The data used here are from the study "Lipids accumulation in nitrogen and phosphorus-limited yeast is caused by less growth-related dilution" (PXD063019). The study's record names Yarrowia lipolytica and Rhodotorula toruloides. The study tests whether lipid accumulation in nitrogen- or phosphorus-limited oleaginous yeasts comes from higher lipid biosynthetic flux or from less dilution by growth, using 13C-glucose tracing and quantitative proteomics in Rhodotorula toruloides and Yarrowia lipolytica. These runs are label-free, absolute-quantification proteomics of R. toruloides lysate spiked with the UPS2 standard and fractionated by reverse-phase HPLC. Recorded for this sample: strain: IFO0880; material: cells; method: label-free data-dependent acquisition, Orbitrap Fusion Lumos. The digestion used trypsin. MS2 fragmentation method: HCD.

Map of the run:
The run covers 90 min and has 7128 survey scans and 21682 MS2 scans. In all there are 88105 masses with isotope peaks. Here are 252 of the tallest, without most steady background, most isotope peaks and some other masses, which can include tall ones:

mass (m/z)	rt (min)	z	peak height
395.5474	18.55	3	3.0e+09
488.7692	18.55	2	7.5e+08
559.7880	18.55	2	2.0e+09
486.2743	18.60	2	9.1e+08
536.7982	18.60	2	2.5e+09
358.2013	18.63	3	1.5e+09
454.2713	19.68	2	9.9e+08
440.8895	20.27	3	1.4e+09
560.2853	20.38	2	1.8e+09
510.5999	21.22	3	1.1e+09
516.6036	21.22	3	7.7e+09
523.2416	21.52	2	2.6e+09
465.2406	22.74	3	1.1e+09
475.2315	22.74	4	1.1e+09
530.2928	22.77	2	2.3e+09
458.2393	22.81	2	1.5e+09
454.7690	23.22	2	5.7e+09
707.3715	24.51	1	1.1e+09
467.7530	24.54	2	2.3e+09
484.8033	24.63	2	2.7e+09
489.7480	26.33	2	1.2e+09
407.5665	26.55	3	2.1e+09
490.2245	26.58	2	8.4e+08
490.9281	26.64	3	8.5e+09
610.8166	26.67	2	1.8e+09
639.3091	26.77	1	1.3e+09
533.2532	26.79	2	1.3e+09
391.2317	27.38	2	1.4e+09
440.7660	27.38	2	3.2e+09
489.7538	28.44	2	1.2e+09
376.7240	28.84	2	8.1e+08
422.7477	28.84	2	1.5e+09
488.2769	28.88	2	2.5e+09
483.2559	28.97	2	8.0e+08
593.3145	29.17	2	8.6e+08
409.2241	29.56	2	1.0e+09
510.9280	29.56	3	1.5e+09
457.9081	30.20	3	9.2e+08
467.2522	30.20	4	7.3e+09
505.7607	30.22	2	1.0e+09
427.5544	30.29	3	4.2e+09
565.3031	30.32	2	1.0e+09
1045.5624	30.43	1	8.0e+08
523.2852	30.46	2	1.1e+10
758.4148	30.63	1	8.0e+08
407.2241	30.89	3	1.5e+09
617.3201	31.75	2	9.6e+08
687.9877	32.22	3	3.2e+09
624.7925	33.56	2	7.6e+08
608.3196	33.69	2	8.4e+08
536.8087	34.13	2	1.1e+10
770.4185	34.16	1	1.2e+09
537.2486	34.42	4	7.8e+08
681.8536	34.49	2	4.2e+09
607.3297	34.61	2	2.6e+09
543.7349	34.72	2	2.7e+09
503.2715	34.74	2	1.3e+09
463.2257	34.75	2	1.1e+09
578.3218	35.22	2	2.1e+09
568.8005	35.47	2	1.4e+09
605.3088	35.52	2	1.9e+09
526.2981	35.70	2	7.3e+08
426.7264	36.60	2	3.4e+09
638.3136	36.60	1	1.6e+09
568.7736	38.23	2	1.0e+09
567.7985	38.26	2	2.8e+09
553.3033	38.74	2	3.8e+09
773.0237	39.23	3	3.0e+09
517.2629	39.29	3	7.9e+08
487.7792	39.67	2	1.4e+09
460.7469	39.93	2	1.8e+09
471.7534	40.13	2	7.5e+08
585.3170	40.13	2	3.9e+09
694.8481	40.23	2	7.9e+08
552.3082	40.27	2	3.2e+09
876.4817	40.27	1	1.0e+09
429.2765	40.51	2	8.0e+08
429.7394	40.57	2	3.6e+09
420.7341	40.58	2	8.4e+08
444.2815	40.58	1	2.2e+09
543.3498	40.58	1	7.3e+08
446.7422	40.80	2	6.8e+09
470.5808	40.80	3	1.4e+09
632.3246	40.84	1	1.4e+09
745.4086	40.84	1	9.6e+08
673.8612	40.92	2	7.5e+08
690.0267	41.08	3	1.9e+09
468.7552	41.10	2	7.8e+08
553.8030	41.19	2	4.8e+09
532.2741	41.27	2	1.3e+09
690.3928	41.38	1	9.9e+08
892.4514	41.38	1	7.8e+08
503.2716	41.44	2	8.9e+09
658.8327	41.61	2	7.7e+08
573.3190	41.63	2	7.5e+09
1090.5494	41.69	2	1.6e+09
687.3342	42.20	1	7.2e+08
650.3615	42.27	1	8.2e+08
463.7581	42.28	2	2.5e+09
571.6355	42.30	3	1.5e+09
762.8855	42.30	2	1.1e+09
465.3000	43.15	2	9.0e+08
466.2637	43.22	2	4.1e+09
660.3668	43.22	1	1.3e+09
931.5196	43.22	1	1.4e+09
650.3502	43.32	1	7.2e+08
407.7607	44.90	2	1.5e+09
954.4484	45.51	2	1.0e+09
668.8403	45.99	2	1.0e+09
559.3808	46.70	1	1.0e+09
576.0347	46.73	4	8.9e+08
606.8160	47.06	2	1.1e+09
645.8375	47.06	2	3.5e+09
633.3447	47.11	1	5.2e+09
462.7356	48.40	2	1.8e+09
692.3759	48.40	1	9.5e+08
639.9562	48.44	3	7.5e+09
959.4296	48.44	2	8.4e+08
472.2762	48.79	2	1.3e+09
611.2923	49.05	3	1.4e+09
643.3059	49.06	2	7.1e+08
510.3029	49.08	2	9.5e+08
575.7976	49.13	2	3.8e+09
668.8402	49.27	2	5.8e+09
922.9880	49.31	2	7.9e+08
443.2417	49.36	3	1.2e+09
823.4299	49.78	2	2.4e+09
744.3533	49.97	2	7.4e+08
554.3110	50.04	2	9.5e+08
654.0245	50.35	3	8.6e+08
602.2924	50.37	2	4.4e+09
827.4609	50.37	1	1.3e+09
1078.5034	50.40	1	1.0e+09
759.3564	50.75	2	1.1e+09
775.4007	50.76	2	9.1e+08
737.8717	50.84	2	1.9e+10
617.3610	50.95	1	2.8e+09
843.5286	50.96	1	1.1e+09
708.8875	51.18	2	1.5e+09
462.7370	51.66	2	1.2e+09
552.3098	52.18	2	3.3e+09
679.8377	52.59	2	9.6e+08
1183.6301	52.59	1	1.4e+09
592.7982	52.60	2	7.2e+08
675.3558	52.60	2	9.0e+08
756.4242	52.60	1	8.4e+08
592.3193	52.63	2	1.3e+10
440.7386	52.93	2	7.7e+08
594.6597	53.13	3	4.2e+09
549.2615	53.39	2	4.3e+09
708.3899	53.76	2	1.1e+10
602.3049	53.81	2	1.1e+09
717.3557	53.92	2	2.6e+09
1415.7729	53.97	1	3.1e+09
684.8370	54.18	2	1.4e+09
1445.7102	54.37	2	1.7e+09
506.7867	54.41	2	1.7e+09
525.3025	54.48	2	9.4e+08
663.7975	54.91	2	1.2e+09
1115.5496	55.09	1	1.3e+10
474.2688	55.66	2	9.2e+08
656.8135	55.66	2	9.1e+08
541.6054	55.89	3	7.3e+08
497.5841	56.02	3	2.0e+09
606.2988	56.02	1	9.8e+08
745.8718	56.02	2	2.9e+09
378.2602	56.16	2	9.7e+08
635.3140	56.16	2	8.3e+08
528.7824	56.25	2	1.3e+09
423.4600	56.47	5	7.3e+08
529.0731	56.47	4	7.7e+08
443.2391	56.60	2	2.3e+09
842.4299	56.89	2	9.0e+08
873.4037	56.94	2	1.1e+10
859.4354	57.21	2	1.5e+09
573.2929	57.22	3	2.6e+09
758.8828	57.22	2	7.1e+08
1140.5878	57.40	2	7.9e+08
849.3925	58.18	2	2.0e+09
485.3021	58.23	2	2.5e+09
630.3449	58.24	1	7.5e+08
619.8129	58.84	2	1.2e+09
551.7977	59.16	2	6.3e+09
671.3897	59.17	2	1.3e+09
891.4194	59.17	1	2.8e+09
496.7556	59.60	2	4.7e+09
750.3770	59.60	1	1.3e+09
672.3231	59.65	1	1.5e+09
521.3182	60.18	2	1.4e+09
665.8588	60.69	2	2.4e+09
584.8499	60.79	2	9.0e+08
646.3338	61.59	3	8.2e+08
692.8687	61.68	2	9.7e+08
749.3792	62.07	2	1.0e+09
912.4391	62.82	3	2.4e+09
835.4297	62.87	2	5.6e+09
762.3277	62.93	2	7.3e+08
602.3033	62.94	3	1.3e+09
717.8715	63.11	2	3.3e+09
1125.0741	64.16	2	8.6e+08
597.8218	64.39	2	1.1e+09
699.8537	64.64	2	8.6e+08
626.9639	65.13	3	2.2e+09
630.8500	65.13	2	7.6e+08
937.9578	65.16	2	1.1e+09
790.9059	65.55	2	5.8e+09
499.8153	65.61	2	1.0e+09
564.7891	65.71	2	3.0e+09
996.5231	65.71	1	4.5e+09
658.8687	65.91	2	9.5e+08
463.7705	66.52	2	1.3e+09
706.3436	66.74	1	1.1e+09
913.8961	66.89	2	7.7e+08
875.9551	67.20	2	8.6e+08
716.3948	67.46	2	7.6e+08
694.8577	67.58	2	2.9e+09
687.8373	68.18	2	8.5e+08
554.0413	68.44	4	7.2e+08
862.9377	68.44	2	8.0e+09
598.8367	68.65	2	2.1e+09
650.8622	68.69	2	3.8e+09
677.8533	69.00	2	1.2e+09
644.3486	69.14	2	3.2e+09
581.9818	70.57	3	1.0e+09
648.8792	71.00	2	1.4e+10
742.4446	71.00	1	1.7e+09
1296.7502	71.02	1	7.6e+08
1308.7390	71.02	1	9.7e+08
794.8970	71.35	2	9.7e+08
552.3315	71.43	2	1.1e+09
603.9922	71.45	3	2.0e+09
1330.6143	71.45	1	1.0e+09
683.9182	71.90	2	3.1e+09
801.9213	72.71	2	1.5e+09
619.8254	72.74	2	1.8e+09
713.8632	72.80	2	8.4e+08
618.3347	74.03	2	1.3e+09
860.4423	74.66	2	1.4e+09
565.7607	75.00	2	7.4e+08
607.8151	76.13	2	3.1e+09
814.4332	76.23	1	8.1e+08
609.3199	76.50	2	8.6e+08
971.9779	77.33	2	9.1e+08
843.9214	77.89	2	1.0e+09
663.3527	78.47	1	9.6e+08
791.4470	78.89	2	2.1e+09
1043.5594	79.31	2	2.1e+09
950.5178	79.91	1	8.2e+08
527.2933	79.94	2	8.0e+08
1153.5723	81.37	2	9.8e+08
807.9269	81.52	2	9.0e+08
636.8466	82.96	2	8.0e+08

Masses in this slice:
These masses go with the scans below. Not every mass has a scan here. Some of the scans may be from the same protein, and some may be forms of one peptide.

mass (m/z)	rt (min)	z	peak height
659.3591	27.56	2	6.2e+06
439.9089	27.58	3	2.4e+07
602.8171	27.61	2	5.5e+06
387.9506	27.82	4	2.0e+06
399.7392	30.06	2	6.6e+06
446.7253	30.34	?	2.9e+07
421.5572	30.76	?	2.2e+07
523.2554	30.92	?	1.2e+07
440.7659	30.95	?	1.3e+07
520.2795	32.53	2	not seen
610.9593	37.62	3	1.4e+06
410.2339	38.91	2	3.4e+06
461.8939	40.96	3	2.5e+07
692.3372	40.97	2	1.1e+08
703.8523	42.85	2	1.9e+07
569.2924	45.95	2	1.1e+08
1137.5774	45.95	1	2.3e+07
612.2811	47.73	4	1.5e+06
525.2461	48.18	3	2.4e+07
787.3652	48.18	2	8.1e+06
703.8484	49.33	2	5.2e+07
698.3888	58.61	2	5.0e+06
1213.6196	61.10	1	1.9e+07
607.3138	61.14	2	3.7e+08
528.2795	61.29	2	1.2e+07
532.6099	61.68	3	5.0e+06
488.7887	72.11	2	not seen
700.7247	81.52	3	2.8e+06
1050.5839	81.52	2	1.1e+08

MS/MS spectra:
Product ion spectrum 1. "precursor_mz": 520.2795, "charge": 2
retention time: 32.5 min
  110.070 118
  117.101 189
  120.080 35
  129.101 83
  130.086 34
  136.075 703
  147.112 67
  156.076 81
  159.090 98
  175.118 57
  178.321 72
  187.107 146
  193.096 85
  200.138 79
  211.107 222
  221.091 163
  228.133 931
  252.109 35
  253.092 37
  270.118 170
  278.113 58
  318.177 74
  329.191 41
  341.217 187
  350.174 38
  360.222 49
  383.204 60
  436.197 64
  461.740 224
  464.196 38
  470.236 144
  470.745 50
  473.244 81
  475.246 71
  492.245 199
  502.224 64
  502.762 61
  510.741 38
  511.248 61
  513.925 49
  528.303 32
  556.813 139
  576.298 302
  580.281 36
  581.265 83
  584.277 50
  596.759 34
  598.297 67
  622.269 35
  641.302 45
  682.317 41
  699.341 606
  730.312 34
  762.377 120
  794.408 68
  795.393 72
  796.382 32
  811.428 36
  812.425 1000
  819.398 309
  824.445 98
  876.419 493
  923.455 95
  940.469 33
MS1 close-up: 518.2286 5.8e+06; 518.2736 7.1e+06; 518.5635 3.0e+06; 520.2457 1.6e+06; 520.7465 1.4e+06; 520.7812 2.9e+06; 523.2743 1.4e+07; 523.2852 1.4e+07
Proposed peptide: VQITQSINH
Assignment confidence: secure
Other candidates: none
Peak identities: 110.070 imm(H); 156.076 y1; 200.138 a2; 211.107 b2-NH3; 228.133 b2; 252.109 y2-H2O; 253.092 y2-NH3; 270.118 y2; 341.217 b3; 350.174 y6++; 383.204 y3; 461.740 y8-H2O++; 470.236 y4; 470.745 y8++; 580.281 y5-H2O; 581.265 y5-NH3; 598.297 y5; 682.317 y6-NH3; 699.341 y6; 794.408 y7-H2O; 795.393 y7-NH3; 812.425 y7; 923.455 y8-NH3; 940.469 y8

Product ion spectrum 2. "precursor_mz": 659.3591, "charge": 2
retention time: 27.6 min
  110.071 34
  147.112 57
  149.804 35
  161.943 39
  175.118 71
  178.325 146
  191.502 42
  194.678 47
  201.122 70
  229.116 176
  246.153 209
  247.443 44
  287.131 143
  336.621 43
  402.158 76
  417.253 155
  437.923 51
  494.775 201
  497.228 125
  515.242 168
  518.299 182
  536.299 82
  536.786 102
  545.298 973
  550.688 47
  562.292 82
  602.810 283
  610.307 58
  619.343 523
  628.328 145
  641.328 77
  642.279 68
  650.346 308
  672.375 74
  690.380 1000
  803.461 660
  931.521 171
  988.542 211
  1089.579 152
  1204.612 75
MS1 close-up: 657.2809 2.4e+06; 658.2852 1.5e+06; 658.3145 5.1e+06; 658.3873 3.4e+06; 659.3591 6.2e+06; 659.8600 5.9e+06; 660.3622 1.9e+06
Proposed peptide: LDTGQLATTGGRK
Assignment confidence: secure
Other candidates: none
Peak identities: 147.112 y1; 201.122 a2; 229.116 b2; 287.131 TGQ internal; 402.158 DTGQ internal; 417.253 y4; 494.775 y10++; 497.228 b5-H2O; 515.242 b5; 518.299 y5; 536.299 y11-H2O++; 536.786 y11-NH3++; 545.298 y11++; 602.810 y12++; 610.307 b6-H2O; 619.343 y6; 628.328 b6; 650.346 precursor-H2O++; 672.375 y7-H2O; 690.380 y7; 803.461 y8; 931.521 y9; 988.542 y10; 1089.579 y11; 1204.612 y12

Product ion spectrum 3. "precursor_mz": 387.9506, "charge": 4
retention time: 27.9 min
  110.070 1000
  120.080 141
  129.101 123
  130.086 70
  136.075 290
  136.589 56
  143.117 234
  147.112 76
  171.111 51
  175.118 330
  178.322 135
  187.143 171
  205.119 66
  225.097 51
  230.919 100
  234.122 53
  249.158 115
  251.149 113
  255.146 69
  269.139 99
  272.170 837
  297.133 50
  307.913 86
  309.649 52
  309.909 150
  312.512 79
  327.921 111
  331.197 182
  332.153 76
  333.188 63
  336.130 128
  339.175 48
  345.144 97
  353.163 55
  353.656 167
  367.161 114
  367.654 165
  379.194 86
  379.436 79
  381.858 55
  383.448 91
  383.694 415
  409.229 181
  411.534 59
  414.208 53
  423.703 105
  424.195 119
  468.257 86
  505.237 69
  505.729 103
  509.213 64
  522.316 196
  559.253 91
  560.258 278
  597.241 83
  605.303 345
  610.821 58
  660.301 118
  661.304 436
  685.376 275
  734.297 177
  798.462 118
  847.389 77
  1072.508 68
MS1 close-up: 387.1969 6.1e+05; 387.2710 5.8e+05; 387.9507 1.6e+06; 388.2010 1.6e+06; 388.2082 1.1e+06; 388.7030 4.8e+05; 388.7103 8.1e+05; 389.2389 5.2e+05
Proposed peptide: QSHFNHLYLHPR
Assignment confidence: secure
Other candidates: none
Peak identities: 110.070 imm(H); 120.080 imm(F); 136.075 imm(Y); 136.589 y2++; 175.118 y1; 205.119 y3++; 225.097 SH internal; 251.149 HL internal; 255.146 y2-NH3; 272.170 y2; 312.512 y7+++; 336.130 b3-NH3; 367.161 b6-H2O++; 367.654 b6-NH3++; 383.448 precursor-H2O++++; 383.694 precursor-NH3++++; 409.229 y3; 423.703 b7-H2O++; 424.195 b7-NH3++; 468.257 y7++; 505.237 b8-H2O++; 505.729 b8-NH3++; 522.316 y4; 597.241 b5-NH3; 685.376 y5; 734.297 b6-NH3; 798.462 y6; 847.389 b7-NH3

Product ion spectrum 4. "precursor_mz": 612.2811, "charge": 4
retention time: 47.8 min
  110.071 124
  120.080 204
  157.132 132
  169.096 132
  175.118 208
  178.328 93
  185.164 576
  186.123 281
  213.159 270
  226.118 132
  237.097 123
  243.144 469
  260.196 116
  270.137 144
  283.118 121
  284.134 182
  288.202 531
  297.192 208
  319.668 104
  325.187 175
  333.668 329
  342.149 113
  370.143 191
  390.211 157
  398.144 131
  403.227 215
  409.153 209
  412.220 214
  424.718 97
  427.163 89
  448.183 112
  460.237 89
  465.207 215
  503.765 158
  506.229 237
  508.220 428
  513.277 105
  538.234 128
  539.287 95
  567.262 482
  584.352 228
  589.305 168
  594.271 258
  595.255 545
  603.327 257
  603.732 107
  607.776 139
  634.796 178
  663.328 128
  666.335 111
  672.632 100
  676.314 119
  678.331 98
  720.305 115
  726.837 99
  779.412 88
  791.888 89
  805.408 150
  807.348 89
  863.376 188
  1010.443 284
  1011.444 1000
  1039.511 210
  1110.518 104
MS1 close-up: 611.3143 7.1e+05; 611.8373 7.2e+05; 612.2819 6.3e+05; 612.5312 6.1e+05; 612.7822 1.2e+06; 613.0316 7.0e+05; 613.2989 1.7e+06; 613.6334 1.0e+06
Proposed peptide: SREGHVLSASEDTTVC[+47.9847]HWDIR
Assignment confidence: outside chance
Other candidates: none
Peak identities: 110.071 imm(H); 175.118 y1; 284.134 b5++; 288.202 y2; 333.668 b6++; 390.211 b7++; 403.227 y3; 424.718 b8-H2O++; 460.237 b9-H2O++; 567.262 b5; 589.305 y4; 607.776 precursor-H2O++++; 634.796 b12++; 666.335 b6; 676.314 b13-H2O++; 720.305 b19+++; 726.837 b14-H2O++; 779.412 b7

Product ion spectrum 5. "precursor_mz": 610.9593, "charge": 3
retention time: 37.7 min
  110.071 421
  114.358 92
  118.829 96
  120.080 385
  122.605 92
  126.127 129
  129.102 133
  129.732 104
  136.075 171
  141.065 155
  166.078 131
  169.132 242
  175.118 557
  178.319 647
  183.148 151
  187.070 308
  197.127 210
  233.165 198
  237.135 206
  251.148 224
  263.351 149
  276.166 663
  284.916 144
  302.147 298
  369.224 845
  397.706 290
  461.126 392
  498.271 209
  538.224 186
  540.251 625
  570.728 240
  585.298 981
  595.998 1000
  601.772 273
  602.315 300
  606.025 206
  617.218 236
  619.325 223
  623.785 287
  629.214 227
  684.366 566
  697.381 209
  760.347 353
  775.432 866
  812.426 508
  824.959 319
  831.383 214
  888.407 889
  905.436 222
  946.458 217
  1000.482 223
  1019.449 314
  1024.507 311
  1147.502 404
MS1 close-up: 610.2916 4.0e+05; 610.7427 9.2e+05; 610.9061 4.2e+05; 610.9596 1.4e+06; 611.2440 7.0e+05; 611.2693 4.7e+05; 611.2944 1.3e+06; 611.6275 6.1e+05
Proposed peptide: RGGNGGFGGAGMQVSEPPR
Assignment confidence: secure
Other candidates: none
Peak identities: 120.080 imm(F); 175.118 y1; 369.224 y3; 397.706 y7-H2O++; 498.271 y4; 585.298 y5; 623.785 b14++; 684.366 y6; 760.347 b9; 812.426 y7; 831.383 b10; 888.407 b11; 1000.482 y9; 1019.449 b12; 1147.502 b13

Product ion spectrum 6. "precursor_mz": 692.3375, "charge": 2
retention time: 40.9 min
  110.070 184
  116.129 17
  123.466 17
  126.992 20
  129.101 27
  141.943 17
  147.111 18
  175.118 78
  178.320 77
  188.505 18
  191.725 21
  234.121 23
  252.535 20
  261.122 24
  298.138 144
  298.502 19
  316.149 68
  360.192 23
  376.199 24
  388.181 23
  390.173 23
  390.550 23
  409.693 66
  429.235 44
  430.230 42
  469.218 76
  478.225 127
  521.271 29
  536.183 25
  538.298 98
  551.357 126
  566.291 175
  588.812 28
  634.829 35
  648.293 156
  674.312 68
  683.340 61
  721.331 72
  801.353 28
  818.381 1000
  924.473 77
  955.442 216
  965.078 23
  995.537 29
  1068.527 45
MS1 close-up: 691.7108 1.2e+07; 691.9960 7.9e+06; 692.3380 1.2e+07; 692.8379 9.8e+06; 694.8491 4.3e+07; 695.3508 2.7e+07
Proposed peptide: DSLLHPGMSAAER
Assignment confidence: secure
Other candidates: none
Peak identities: 110.070 imm(H); 175.118 y1; 298.138 b3-H2O; 316.149 b3; 409.693 y8++; 429.235 b4; 469.218 y9-H2O++; 478.225 y9++; 538.298 a5; 566.291 b5; 634.829 y12++; 683.340 precursor-H2O++; 721.331 y7; 801.353 y8-NH3; 818.381 y8; 955.442 y9; 1068.527 y10

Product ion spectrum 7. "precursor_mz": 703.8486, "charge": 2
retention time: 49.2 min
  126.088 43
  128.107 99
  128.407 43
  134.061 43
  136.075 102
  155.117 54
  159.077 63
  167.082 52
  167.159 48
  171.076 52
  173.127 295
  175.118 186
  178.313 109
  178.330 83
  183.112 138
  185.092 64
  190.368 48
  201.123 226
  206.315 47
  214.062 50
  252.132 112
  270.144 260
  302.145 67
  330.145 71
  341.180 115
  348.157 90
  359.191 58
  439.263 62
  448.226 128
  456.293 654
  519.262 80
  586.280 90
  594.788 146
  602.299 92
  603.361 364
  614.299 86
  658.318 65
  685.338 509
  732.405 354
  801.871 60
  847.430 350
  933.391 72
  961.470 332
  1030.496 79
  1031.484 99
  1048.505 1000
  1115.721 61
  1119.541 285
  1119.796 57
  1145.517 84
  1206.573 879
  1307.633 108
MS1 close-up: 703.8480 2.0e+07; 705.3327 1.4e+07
Proposed peptide: VTSASNDEFPALR
Assignment confidence: secure
Other candidates: none
Peak identities: 159.077 SA internal; 173.127 a2; 175.118 y1; 183.112 b2-H2O; 201.123 b2; 270.144 b3-H2O; 341.180 b4-H2O; 359.191 b4; 439.263 y4-NH3; 456.293 y4; 594.788 y11-H2O++; 603.361 y5; 732.405 y6; 847.430 y7; 933.391 b9-H2O; 961.470 y8; 1030.496 y9-H2O; 1031.484 y9-NH3; 1048.505 y9; 1119.541 y10; 1206.573 y11; 1307.633 y12

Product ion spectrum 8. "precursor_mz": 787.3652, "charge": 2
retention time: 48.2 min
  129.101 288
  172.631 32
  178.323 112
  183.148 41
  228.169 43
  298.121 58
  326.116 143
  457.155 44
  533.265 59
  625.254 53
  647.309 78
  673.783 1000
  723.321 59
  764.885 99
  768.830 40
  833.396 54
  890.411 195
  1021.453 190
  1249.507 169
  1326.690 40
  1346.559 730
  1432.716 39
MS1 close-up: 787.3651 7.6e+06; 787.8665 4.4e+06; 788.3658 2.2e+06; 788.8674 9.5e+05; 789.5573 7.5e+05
Proposed peptide: KVPC[+125.0477]MGWNGATER
Assignment confidence: secure
Other candidates: none
Peak identities: 228.169 b2; 298.121 PC[+125.0477]-CO internal; 326.116 PC[+125.0477] internal; 457.155 PC[+125.0477]M internal; 533.265 y5; 625.254 y10++; 647.309 y6; 673.783 y11++; 723.321 y12++; 833.396 y7; 890.411 y8; 1021.453 y9; 1249.507 y10; 1346.559 y11

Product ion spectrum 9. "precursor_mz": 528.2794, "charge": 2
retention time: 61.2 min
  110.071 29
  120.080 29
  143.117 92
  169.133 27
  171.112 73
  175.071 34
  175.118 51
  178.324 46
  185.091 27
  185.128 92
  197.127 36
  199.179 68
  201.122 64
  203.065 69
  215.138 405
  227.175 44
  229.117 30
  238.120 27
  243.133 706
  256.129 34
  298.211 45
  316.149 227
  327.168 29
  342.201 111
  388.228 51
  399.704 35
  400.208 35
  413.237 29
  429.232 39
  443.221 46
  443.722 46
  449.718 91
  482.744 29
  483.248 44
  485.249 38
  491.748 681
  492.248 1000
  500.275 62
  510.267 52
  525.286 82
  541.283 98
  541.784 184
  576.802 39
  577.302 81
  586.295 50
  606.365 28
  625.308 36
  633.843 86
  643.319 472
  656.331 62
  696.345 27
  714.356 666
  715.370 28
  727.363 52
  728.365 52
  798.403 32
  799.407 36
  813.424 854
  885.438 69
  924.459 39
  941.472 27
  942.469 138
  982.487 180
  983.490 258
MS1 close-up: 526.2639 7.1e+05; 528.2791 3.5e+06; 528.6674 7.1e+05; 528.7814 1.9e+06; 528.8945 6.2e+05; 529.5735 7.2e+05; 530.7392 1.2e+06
Proposed peptide: LEVAGTYFR
Assignment confidence: secure
Other candidates: none
Peak identities: 120.080 imm(F); 143.117 VA-CO internal; 171.112 VA internal; 175.118 y1; 201.122 EV-CO internal; 215.138 a2; 229.117 EV internal; 243.133 b2; 342.201 b3; 413.237 b4; 485.249 y3; 586.295 y4; 625.308 y5-H2O; 643.319 y5; 696.345 y6-H2O; 714.356 y6; 813.424 y7; 924.459 y8-H2O; 942.469 y8

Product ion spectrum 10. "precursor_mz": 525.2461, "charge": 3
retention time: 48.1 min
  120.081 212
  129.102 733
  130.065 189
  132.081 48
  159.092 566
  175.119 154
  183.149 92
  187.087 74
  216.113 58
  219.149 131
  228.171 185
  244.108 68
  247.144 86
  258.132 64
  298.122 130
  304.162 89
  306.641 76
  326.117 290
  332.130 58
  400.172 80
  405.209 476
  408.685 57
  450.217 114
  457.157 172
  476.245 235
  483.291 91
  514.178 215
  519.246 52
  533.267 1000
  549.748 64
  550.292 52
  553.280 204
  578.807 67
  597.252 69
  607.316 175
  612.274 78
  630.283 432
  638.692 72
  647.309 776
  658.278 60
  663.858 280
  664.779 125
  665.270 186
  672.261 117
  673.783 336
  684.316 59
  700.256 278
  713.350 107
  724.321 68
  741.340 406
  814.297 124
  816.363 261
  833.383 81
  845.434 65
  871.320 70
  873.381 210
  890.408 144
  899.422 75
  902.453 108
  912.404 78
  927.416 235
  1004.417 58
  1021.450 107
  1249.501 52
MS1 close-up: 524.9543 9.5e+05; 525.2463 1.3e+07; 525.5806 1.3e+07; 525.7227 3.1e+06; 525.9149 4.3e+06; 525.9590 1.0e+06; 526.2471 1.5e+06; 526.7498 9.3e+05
The same neutral mass as scan 8, in a different charge state and at about the same time. Shared peaks include scan 8's b2, y5, y6, y7, y8, y9, y10 and y11++.
Proposed peptide: KVPC[+125.0477]MGWNGATER
Assignment confidence: secure
Other candidates: none
Peak identities: 159.092 imm(W); 175.119 y1; 216.113 GW-CO internal; 228.171 b2; 244.108 GW internal; 258.132 y5-H2O++; 298.122 PC[+125.0477]-CO internal; 304.162 y2; 326.117 PC[+125.0477] internal; 405.209 y3; 408.685 y7-NH3++; 457.157 PC[+125.0477]M internal; 476.245 y4; 514.178 PC[+125.0477]MG internal; 519.246 precursor-H2O+++; 533.267 y5; 549.748 b9++; 553.280 b4; 630.283 y6-NH3; 647.309 y6; 664.779 y11-H2O++; 665.270 y11-NH3++; 673.783 y11++; 684.316 b5; 700.256 PC[+125.0477]MGW internal; 713.350 a6; 724.321 b6-NH3; 741.340 b6; 814.297 PC[+125.0477]MGWN internal; 816.363 y7-NH3; 833.383 y7; 873.381 y8-NH3; 890.408 y8; 899.422 a7; 927.416 b7; 1004.417 y9-NH3; 1021.450 y9; 1249.501 y10

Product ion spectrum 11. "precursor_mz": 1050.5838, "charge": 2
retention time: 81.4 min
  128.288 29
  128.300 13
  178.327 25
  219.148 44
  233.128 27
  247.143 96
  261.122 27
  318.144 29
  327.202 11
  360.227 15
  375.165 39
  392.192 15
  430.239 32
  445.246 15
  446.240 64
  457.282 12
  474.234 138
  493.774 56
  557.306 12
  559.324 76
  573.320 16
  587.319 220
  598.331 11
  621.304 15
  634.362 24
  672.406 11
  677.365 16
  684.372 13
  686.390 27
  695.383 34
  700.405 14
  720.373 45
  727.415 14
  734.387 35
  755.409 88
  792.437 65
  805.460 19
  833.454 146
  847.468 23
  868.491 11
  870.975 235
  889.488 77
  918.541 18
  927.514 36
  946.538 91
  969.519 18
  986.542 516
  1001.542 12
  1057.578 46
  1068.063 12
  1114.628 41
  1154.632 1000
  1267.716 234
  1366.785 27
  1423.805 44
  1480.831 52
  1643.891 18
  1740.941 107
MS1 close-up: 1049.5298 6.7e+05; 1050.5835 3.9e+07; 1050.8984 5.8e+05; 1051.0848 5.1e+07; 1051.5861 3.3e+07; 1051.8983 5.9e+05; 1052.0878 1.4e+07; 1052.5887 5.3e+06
Proposed peptide: VFIPYGGVLPAPPPPPAPSAR
Assignment confidence: secure
Other candidates: none
Peak identities: 219.148 a2; 233.128 PY-CO internal; 247.143 b2; 261.122 PY internal; 318.144 PYG internal; 327.202 GGVL internal; 360.227 b3; 375.165 PYGG internal; 430.239 y4; 457.282 b4; 474.234 PYGGV internal; 493.774 y10++; 557.306 PAPPPP internal; 587.319 PYGGVL internal; 598.331 y6; 634.362 y13++; 677.365 b6; 695.383 y7; 734.387 b7; 792.437 y8; 805.460 a8; 833.454 b8; 870.975 y18++; 889.488 y9; 918.541 a9; 927.514 y19++; 946.538 b9; 969.519 y10-NH3; 986.542 y10; 1057.578 y11; 1114.628 b11; 1154.632 y12; 1267.716 y13; 1366.785 y14; 1423.805 y15; 1480.831 y16; 1643.891 y17; 1740.941 y18

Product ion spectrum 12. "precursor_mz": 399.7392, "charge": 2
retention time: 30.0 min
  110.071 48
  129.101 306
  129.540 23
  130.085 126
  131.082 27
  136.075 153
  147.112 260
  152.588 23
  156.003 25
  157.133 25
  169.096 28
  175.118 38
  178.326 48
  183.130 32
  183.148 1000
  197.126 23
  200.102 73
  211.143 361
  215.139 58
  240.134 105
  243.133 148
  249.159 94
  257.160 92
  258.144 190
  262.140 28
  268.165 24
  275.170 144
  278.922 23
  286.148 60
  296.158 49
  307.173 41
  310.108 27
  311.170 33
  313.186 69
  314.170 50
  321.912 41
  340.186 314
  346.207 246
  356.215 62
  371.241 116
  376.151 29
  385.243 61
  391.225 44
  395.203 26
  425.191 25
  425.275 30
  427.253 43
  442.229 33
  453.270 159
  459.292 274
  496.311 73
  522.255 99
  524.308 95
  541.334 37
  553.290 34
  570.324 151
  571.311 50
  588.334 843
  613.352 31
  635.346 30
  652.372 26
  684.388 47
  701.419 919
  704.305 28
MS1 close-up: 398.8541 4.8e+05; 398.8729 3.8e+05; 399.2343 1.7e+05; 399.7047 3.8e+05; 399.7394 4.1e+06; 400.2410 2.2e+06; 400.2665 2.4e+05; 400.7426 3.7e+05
Proposed peptide: PLELAQK
Assignment confidence: favoured
Other candidates: PLEIAQK (outside chance)
The I/L forms fit the peaks equally well.
Peak identities (top candidate): 129.101 y1-H2O; 130.085 y1-NH3; 147.112 y1; 183.148 a2; 200.102 AQ internal; 211.143 b2; 215.139 LE-CO internal; 243.133 LE internal; 257.160 y2-H2O; 258.144 y2-NH3; 275.170 y2; 296.158 ELA-H2O internal; 313.186 LAQ internal; 314.170 ELA internal; 340.186 b3; 346.207 y3; 356.215 LEL internal; 391.225 precursor-NH3++; 425.275 a4; 427.253 LELA internal; 442.229 ELAQ internal; 453.270 b4; 459.292 y4; 496.311 a5; 524.308 b5; 570.324 y5-H2O; 571.311 y5-NH3; 588.334 y5; 652.372 b6; 684.388 y6-NH3; 701.419 y6

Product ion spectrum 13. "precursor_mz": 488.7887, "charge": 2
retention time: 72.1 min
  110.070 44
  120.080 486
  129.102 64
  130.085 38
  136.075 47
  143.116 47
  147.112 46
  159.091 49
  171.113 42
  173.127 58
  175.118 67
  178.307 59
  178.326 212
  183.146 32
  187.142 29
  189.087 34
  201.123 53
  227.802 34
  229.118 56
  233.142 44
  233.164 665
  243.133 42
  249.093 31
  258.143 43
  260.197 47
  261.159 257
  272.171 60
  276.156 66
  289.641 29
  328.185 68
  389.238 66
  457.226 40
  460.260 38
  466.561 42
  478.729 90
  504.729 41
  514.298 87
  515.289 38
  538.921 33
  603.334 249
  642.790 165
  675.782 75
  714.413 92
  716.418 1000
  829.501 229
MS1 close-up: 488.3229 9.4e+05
Proposed peptide: FLIDVIEK
Assignment confidence: probable
Other candidates: none
Peak identities: 120.080 imm(F); 129.102 y1-H2O; 130.085 y1-NH3; 147.112 y1; 201.123 ID-CO internal; 229.118 ID internal; 233.164 a2; 243.133 IE internal; 258.143 y2-H2O; 261.159 b2; 276.156 y2; 328.185 IDV internal; 389.238 y3; 457.226 DVIE internal; 603.334 y5; 716.418 y6; 829.501 y7

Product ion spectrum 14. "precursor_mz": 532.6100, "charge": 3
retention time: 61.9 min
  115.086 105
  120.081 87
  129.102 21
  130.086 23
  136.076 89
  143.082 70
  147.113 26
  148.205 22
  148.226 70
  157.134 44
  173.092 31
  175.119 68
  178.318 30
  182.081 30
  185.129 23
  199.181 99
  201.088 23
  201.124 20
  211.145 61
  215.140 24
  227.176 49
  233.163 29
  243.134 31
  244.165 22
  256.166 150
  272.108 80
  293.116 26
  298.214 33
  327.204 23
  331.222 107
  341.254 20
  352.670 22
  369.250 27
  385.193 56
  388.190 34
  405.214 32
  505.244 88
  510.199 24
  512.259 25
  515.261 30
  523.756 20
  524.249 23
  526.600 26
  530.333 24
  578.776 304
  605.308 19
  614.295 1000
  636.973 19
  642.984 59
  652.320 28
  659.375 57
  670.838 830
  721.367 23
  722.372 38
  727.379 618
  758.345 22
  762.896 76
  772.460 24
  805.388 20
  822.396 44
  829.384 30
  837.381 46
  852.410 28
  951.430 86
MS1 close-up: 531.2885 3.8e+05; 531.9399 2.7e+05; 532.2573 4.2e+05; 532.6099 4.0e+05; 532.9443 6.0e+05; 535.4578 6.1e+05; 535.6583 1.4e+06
Proposed peptide: AALLAFYAAEEDRR
Assignment confidence: secure
Other candidates: none
Peak identities: 115.086 a2; 120.081 imm(F); 136.076 imm(Y); 143.082 b2; 157.134 AL-CO internal; 173.092 AE-CO internal; 175.119 y1; 185.129 AL internal; 199.181 LL-CO internal; 201.088 AE internal; 227.176 LL internal; 256.166 b3; 298.214 ALL internal; 331.222 y2; 341.254 a4; 352.670 y5++; 369.250 b4; 388.190 y6++; 505.244 y8++; 578.776 y9++; 614.295 y10++; 670.838 y11++; 727.379 y12++; 758.345 y6-NH3; 762.896 y13++; 829.384 y7-NH3

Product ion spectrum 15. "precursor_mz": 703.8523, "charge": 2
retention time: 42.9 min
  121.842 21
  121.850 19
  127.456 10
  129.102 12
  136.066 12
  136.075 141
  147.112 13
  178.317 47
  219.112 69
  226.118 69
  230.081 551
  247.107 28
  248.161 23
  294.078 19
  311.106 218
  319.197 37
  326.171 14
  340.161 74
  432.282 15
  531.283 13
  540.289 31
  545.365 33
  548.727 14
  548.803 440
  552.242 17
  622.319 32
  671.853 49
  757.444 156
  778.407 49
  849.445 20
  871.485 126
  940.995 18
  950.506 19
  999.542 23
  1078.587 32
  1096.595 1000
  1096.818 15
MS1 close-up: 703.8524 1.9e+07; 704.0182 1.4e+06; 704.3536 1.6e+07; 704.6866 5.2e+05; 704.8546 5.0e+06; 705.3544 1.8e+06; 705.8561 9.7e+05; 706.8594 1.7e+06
Proposed peptide: YM[+15.9949]PQNPDLIATK
Assignment confidence: secure
Other candidates: none
Peak identities: 129.102 y1-H2O; 136.075 imm(Y); 147.112 y1; 226.118 PQ internal; 247.107 b2-CH4SO; 248.161 y2; 311.106 b2; 319.197 y3; 326.171 PDL internal; 340.161 PQN internal; 432.282 y4; 540.289 y10-NH3++; 545.365 y5; 548.803 y10++; 552.242 PQNPD internal; 622.319 y11++; 671.853 precursor-CH4SO++; 757.444 y7; 871.485 y8; 999.542 y9; 1078.587 y10-H2O; 1096.595 y10

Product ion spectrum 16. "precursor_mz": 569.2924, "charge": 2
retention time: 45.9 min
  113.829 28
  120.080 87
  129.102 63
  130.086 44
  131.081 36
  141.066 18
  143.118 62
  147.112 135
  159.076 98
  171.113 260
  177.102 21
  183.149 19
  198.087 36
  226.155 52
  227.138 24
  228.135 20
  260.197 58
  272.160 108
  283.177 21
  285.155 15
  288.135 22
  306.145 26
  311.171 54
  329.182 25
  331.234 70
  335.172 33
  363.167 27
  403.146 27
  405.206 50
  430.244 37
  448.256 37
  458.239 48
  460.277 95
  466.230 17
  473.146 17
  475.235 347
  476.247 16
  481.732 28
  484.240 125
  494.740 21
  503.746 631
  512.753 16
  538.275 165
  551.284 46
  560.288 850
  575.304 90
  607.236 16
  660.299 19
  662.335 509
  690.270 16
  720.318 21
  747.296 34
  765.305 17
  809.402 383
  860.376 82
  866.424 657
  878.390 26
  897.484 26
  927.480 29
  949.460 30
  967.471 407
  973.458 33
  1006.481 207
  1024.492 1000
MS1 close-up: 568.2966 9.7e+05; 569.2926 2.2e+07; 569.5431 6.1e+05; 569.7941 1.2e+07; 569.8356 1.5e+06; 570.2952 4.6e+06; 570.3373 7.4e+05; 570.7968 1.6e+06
Proposed peptide: IGTGFSDEALK
Assignment confidence: secure
Other candidates: none
Peak identities: 120.080 imm(F); 129.102 y1-H2O; 130.086 y1-NH3; 131.081 GT-CO internal; 141.066 GT-H2O internal; 143.118 a2; 147.112 y1; 159.076 GT internal; 171.113 b2; 260.197 y2; 272.160 b3; 288.135 TGF-H2O internal; 306.145 TGF internal; 311.171 b4-H2O; 329.182 b4; 331.234 y3; 363.167 GTGF internal; 403.146 SDEA internal; 405.206 y7++; 448.256 a5; 458.239 b5-H2O; 460.277 y4; 475.235 y9-H2O++; 476.247 b5; 484.240 y9++; 503.746 y10-H2O++; 512.753 y10++; 560.288 precursor-H2O++; 575.304 y5; 660.299 b7-H2O; 662.335 y6; 809.402 y7; 860.376 b9-H2O; 866.424 y8; 878.390 b9; 949.460 y9-H2O; 967.471 y9; 973.458 b10-H2O; 1006.481 y10-H2O; 1024.492 y10

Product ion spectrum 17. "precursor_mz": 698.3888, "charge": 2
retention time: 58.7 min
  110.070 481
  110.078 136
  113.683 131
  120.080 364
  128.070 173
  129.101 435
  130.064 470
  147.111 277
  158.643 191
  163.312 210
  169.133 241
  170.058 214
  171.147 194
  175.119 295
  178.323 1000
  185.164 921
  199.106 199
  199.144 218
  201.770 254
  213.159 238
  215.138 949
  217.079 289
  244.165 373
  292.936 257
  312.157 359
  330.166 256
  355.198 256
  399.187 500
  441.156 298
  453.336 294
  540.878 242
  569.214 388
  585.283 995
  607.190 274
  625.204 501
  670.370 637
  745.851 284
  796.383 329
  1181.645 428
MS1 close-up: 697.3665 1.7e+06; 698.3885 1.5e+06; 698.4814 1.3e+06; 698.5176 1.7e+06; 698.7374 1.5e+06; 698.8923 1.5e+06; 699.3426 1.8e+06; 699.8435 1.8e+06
Proposed peptide: no peptide assigned

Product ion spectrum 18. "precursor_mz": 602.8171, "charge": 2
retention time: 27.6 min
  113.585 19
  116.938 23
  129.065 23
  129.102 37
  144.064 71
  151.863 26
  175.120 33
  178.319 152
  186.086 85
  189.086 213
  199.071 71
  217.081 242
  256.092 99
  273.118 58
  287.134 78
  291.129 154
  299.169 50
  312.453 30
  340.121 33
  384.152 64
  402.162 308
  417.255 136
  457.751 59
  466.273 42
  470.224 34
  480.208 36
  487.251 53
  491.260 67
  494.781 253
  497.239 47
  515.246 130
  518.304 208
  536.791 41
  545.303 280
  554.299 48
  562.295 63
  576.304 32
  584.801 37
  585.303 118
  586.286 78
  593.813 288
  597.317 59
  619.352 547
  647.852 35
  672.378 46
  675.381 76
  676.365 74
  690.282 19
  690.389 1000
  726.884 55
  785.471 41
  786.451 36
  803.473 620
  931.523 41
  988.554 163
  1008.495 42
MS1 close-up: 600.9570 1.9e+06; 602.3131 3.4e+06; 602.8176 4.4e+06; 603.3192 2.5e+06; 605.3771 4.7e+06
Compared with scan 2, the neutral mass is about 113.08 Da lighter. Shared peaks include scan 2's y5, y6, y7, y8, y9, y10, y10++ and y11++. Moved by the same mass: scan 2's b5 to 402.162 (b4 here), b6 to 515.246 (b5 here).
Proposed peptide: DTGQLATTGGRK
Assignment confidence: secure
Other candidates: none
Peak identities: 129.102 y1-H2O; 186.086 GQ internal; 189.086 a2; 199.071 b2-H2O; 217.081 b2; 256.092 b3-H2O; 287.134 TGQ internal; 299.169 GQL internal; 384.152 b4-H2O; 402.162 b4; 417.255 y4; 457.751 y9-NH3++; 466.273 y9++; 487.251 a5; 494.781 y10++; 497.239 b5-H2O; 515.246 b5; 518.304 y5; 536.791 y11-NH3++; 545.303 y11++; 586.286 b6; 593.813 precursor-H2O++; 619.352 y6; 672.378 y7-H2O; 690.389 y7; 786.451 y8-NH3; 803.473 y8; 931.523 y9; 988.554 y10

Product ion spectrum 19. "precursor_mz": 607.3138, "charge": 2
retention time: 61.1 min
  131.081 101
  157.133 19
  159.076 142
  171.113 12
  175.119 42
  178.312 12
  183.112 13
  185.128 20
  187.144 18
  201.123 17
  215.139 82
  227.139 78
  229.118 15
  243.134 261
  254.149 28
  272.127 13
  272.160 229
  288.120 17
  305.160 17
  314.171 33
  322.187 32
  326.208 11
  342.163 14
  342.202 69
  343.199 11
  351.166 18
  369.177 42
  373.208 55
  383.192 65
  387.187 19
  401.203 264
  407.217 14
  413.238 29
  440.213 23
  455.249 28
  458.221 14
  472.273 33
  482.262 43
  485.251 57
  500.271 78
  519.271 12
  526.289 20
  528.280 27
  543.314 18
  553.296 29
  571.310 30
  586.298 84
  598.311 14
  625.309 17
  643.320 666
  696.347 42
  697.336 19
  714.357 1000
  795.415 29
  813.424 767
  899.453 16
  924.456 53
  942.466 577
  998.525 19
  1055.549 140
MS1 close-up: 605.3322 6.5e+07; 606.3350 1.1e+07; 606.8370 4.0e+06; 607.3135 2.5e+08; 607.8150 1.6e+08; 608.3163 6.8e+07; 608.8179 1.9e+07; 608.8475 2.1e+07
Against scan 9, this peptide measures about 158.07 Da heavier. Shared peaks include scan 9's y1, y3, y4, y5, y6, y7 and y8. Moved by the same mass: that scan's b2 to 401.203 (b4 here), b3 to 500.271 (b5 here), b4 to 571.310 (b6 here).
Proposed peptide: SALEVAGTYFR
Assignment confidence: secure
Other candidates: none
Peak identities: 131.081 a2; 157.133 AL-CO internal; 159.076 b2; 171.113 VA internal; 175.119 y1; 185.128 AL internal; 201.123 EV-CO internal; 215.139 LE-CO internal; 229.118 EV internal; 243.134 LE internal; 254.149 b3-H2O; 272.160 b3; 305.160 y2-NH3; 314.171 ALE internal; 322.187 y2; 342.202 LEV internal; 373.208 a4; 383.192 b4-H2O; 401.203 b4; 407.217 y7++; 413.238 ALEV internal; 472.273 a5; 482.262 b5-H2O; 485.251 y3; 500.271 b5; 519.271 y9-H2O++; 528.280 y9++; 543.314 a6; 553.296 b6-H2O; 571.310 b6; 586.298 y4; 598.311 precursor-H2O++; 625.309 y5-H2O; 643.320 y5; 696.347 y6-H2O; 697.336 y6-NH3; 714.357 y6; 795.415 y7-H2O; 813.424 y7; 924.456 y8-H2O; 942.466 y8; 1055.549 y9

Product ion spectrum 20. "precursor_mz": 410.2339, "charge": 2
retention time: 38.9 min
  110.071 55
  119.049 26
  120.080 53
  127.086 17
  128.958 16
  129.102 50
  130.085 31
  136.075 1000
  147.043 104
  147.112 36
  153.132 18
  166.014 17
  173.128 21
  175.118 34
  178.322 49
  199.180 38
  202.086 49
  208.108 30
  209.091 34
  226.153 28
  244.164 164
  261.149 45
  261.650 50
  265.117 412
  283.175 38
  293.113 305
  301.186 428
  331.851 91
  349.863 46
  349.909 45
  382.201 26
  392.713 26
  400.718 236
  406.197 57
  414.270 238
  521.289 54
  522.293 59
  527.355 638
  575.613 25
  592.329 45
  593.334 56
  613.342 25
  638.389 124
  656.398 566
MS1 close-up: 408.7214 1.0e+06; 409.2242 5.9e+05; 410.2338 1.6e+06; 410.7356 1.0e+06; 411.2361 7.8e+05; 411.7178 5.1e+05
Proposed peptide: YEIIGPK
Assignment confidence: secure
Other candidates: none
Peak identities: 129.102 y1-H2O; 130.085 y1-NH3; 136.075 imm(Y); 147.112 y1; 226.153 y2-H2O; 244.164 y2; 265.117 a2; 283.175 y3-H2O; 293.113 b2; 301.186 y3; 406.197 b3; 414.270 y4; 527.355 y5; 638.389 y6-H2O; 656.398 y6

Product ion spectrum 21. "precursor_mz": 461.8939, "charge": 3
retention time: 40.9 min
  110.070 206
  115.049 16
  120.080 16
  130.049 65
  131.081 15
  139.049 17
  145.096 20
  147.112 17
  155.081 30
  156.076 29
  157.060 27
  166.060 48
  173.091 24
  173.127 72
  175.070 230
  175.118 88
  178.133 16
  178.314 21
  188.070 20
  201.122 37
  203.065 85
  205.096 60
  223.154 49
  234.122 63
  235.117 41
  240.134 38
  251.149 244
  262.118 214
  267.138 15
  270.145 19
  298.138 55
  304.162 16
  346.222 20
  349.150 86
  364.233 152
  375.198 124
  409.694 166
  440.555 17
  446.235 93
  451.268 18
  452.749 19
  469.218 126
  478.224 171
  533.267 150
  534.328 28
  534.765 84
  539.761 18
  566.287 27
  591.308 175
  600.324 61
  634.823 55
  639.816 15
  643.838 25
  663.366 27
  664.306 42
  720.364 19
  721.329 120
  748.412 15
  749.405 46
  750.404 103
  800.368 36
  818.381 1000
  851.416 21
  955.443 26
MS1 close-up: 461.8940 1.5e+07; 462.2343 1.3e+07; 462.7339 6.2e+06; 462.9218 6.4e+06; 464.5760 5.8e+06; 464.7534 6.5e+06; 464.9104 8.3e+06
Same neutral mass as scan 6, in a different charge state and at about the same time. The peaks in common include scan 6's b5, y1, y7, y8, y8++, y9, y9++ and y12++.
Proposed peptide: DSLLHPGMSAAER
Assignment confidence: secure
Other candidates: none
Peak identities: 110.070 imm(H); 155.081 PG internal; 173.127 SL-CO internal; 175.070 a2; 175.118 y1; 201.122 SL internal; 203.065 b2; 223.154 LH-CO internal; 235.117 HP internal; 251.149 LH internal; 267.138 y5++; 298.138 b3-H2O; 304.162 y2; 364.233 LLH internal; 375.198 y3; 409.694 y8++; 446.235 y4; 451.268 SLLH internal; 469.218 y9-H2O++; 478.224 y9++; 533.267 y5; 534.765 y10++; 566.287 b5; 591.308 y11++; 634.823 y12++; 664.306 y6; 720.364 b7; 721.329 y7; 800.368 y8-H2O; 818.381 y8; 955.443 y9

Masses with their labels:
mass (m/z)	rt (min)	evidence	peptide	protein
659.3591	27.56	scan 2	LDTGQLATTGGRK	BY PROTMAP: gi|472586638|gb|EMS24157.1| U2-associated protein SR140 [Rhodosporidium toruloides NP11] gi|647398047|emb|CDR41640.1| RHTO0S06e03752g1_1 [Rhodosporidium toruloides] (A0A0K3C8H0)
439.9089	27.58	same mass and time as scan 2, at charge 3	LDTGQLATTGGRK	BY PROTMAP: gi|472586638|gb|EMS24157.1| U2-associated protein SR140 [Rhodosporidium toruloides NP11] gi|647398047|emb|CDR41640.1| RHTO0S06e03752g1_1 [Rhodosporidium toruloides] (A0A0K3C8H0)
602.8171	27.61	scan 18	DTGQLATTGGRK	BY PROTMAP: gi|472586638|gb|EMS24157.1| U2-associated protein SR140 [Rhodosporidium toruloides NP11] gi|647398047|emb|CDR41640.1| RHTO0S06e03752g1_1 [Rhodosporidium toruloides] (A0A0K3C8H0)
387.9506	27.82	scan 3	QSHFNHLYLHPR	FAD/NAD(P)-binding domain-containing protein (A0A2T0A1M3)
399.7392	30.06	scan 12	PLELAQK (I or L uncertain)	DNA ligase (A0A0K3CUP6)
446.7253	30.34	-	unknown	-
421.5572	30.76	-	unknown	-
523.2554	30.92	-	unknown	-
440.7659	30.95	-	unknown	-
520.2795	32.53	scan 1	VQITQSINH	RHTO0S03e11672g1_1 (A0A061AM70)
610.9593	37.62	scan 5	RGGNGGFGGAGMQVSEPPR	Putative late endosome to vacuole transport-related protein (A0A2T0AEC4)
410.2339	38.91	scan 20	YEIIGPK	YL1 nuclear protein-domain containing protein (A0A0K3CK03)
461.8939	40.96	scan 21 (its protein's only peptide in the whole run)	DSLLHPGMSAAER	Coiled-coil domain-containing protein 55 (DUF2040)-domain containing protein (A0A0K3CBF3) (rests on one peptide)
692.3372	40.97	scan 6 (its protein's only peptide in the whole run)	DSLLHPGMSAAER	Coiled-coil domain-containing protein 55 (DUF2040)-domain containing protein (A0A0K3CBF3) (rests on one peptide)
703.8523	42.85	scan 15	YM[+15.9949]PQNPDLIATK	RHTO0S03e11672g1_1 (A0A061AM70)
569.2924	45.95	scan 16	IGTGFSDEALK	DNA ligase (A0A0K3CUP6)
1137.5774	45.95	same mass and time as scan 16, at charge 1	IGTGFSDEALK	DNA ligase (A0A0K3CUP6)
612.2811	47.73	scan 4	SREGHVLSASEDTTVC[+47.9847]HWDIR (only a guess)	RHTO0S03e11672g1_1 (A0A061AM70), if the peptide is right
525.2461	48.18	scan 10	KVPC[+125.0477]MGWNGATER	Imidazole glycerol phosphate synthase hisHF (A0A0K3C7J2)
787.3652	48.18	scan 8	KVPC[+125.0477]MGWNGATER	Imidazole glycerol phosphate synthase hisHF (A0A0K3C7J2)
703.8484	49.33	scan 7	VTSASNDEFPALR	Putative late endosome to vacuole transport-related protein (A0A2T0AEC4)
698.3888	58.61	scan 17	unknown	-
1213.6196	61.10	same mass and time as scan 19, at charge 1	SALEVAGTYFR	Imidazole glycerol phosphate synthase hisHF (A0A0K3C7J2)
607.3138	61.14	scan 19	SALEVAGTYFR	Imidazole glycerol phosphate synthase hisHF (A0A0K3C7J2)
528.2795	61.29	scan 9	LEVAGTYFR	Imidazole glycerol phosphate synthase hisHF (A0A0K3C7J2)
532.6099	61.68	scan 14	AALLAFYAAEEDRR	YL1 nuclear protein-domain containing protein (A0A0K3CK03)
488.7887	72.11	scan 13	FLIDVIEK	DNA ligase (A0A0K3CUP6)
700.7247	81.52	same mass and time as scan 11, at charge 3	VFIPYGGVLPAPPPPPAPSAR	FAD/NAD(P)-binding domain-containing protein (A0A2T0A1M3)
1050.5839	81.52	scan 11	VFIPYGGVLPAPPPPPAPSAR	FAD/NAD(P)-binding domain-containing protein (A0A2T0A1M3)

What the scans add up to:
- Scans 1 and 15: 2 peptides of RHTO0S03e11672g1_1 (RHTO0S_03e11672g, A0A061AM70). These scans cover residues 114-122 and 131-142 of its 422 residues. Scan 4 may belong here too.
- Scans 2 and 18: 2 peptides of BY PROTMAP: gi|472586638|gb|EMS24157.1| U2-associated protein SR140 [Rhodosporidium toruloides NP11] gi|647398047|emb|CDR41640.1| RHTO0S06e03752g1_1 [Rhodosporidium toruloides] (FGENESH: predicted gene_3.336, A0A0K3C8H0). These scans cover residues 278-290 of its 816 residues.
- Scans 3 and 11: 2 peptides of FAD/NAD(P)-binding domain-containing protein (AAT19DRAFT_10017, A0A2T0A1M3). These scans cover residues 45-56 and 67-87 of its 469 residues.
- Scans 5 and 7: 2 peptides of Putative late endosome to vacuole transport-related protein (AAT19DRAFT_13388, A0A2T0AEC4). These scans cover residues 158-170 and 1765-1783 of its 1809 residues.
- Scans 8, 9, 10 and 19: 3 peptides of Imidazole glycerol phosphate synthase hisHF (FGENESH: predicted gene_1.639, A0A0K3C7J2). These scans cover residues 114-126 and 398-408 of its 620 residues.
- Scans 12, 13 and 16: 3 peptides of DNA ligase (FGENESH: predicted gene_15.148, A0A0K3CUP6). These scans cover residues 274-281, 748-758 and 766-772 of its 872 residues.
- Scans 14 and 20: 2 peptides of YL1 nuclear protein-domain containing protein (FGENESH: predicted gene_12.40, A0A0K3CK03). These scans cover residues 256-269 and 279-285 of its 642 residues.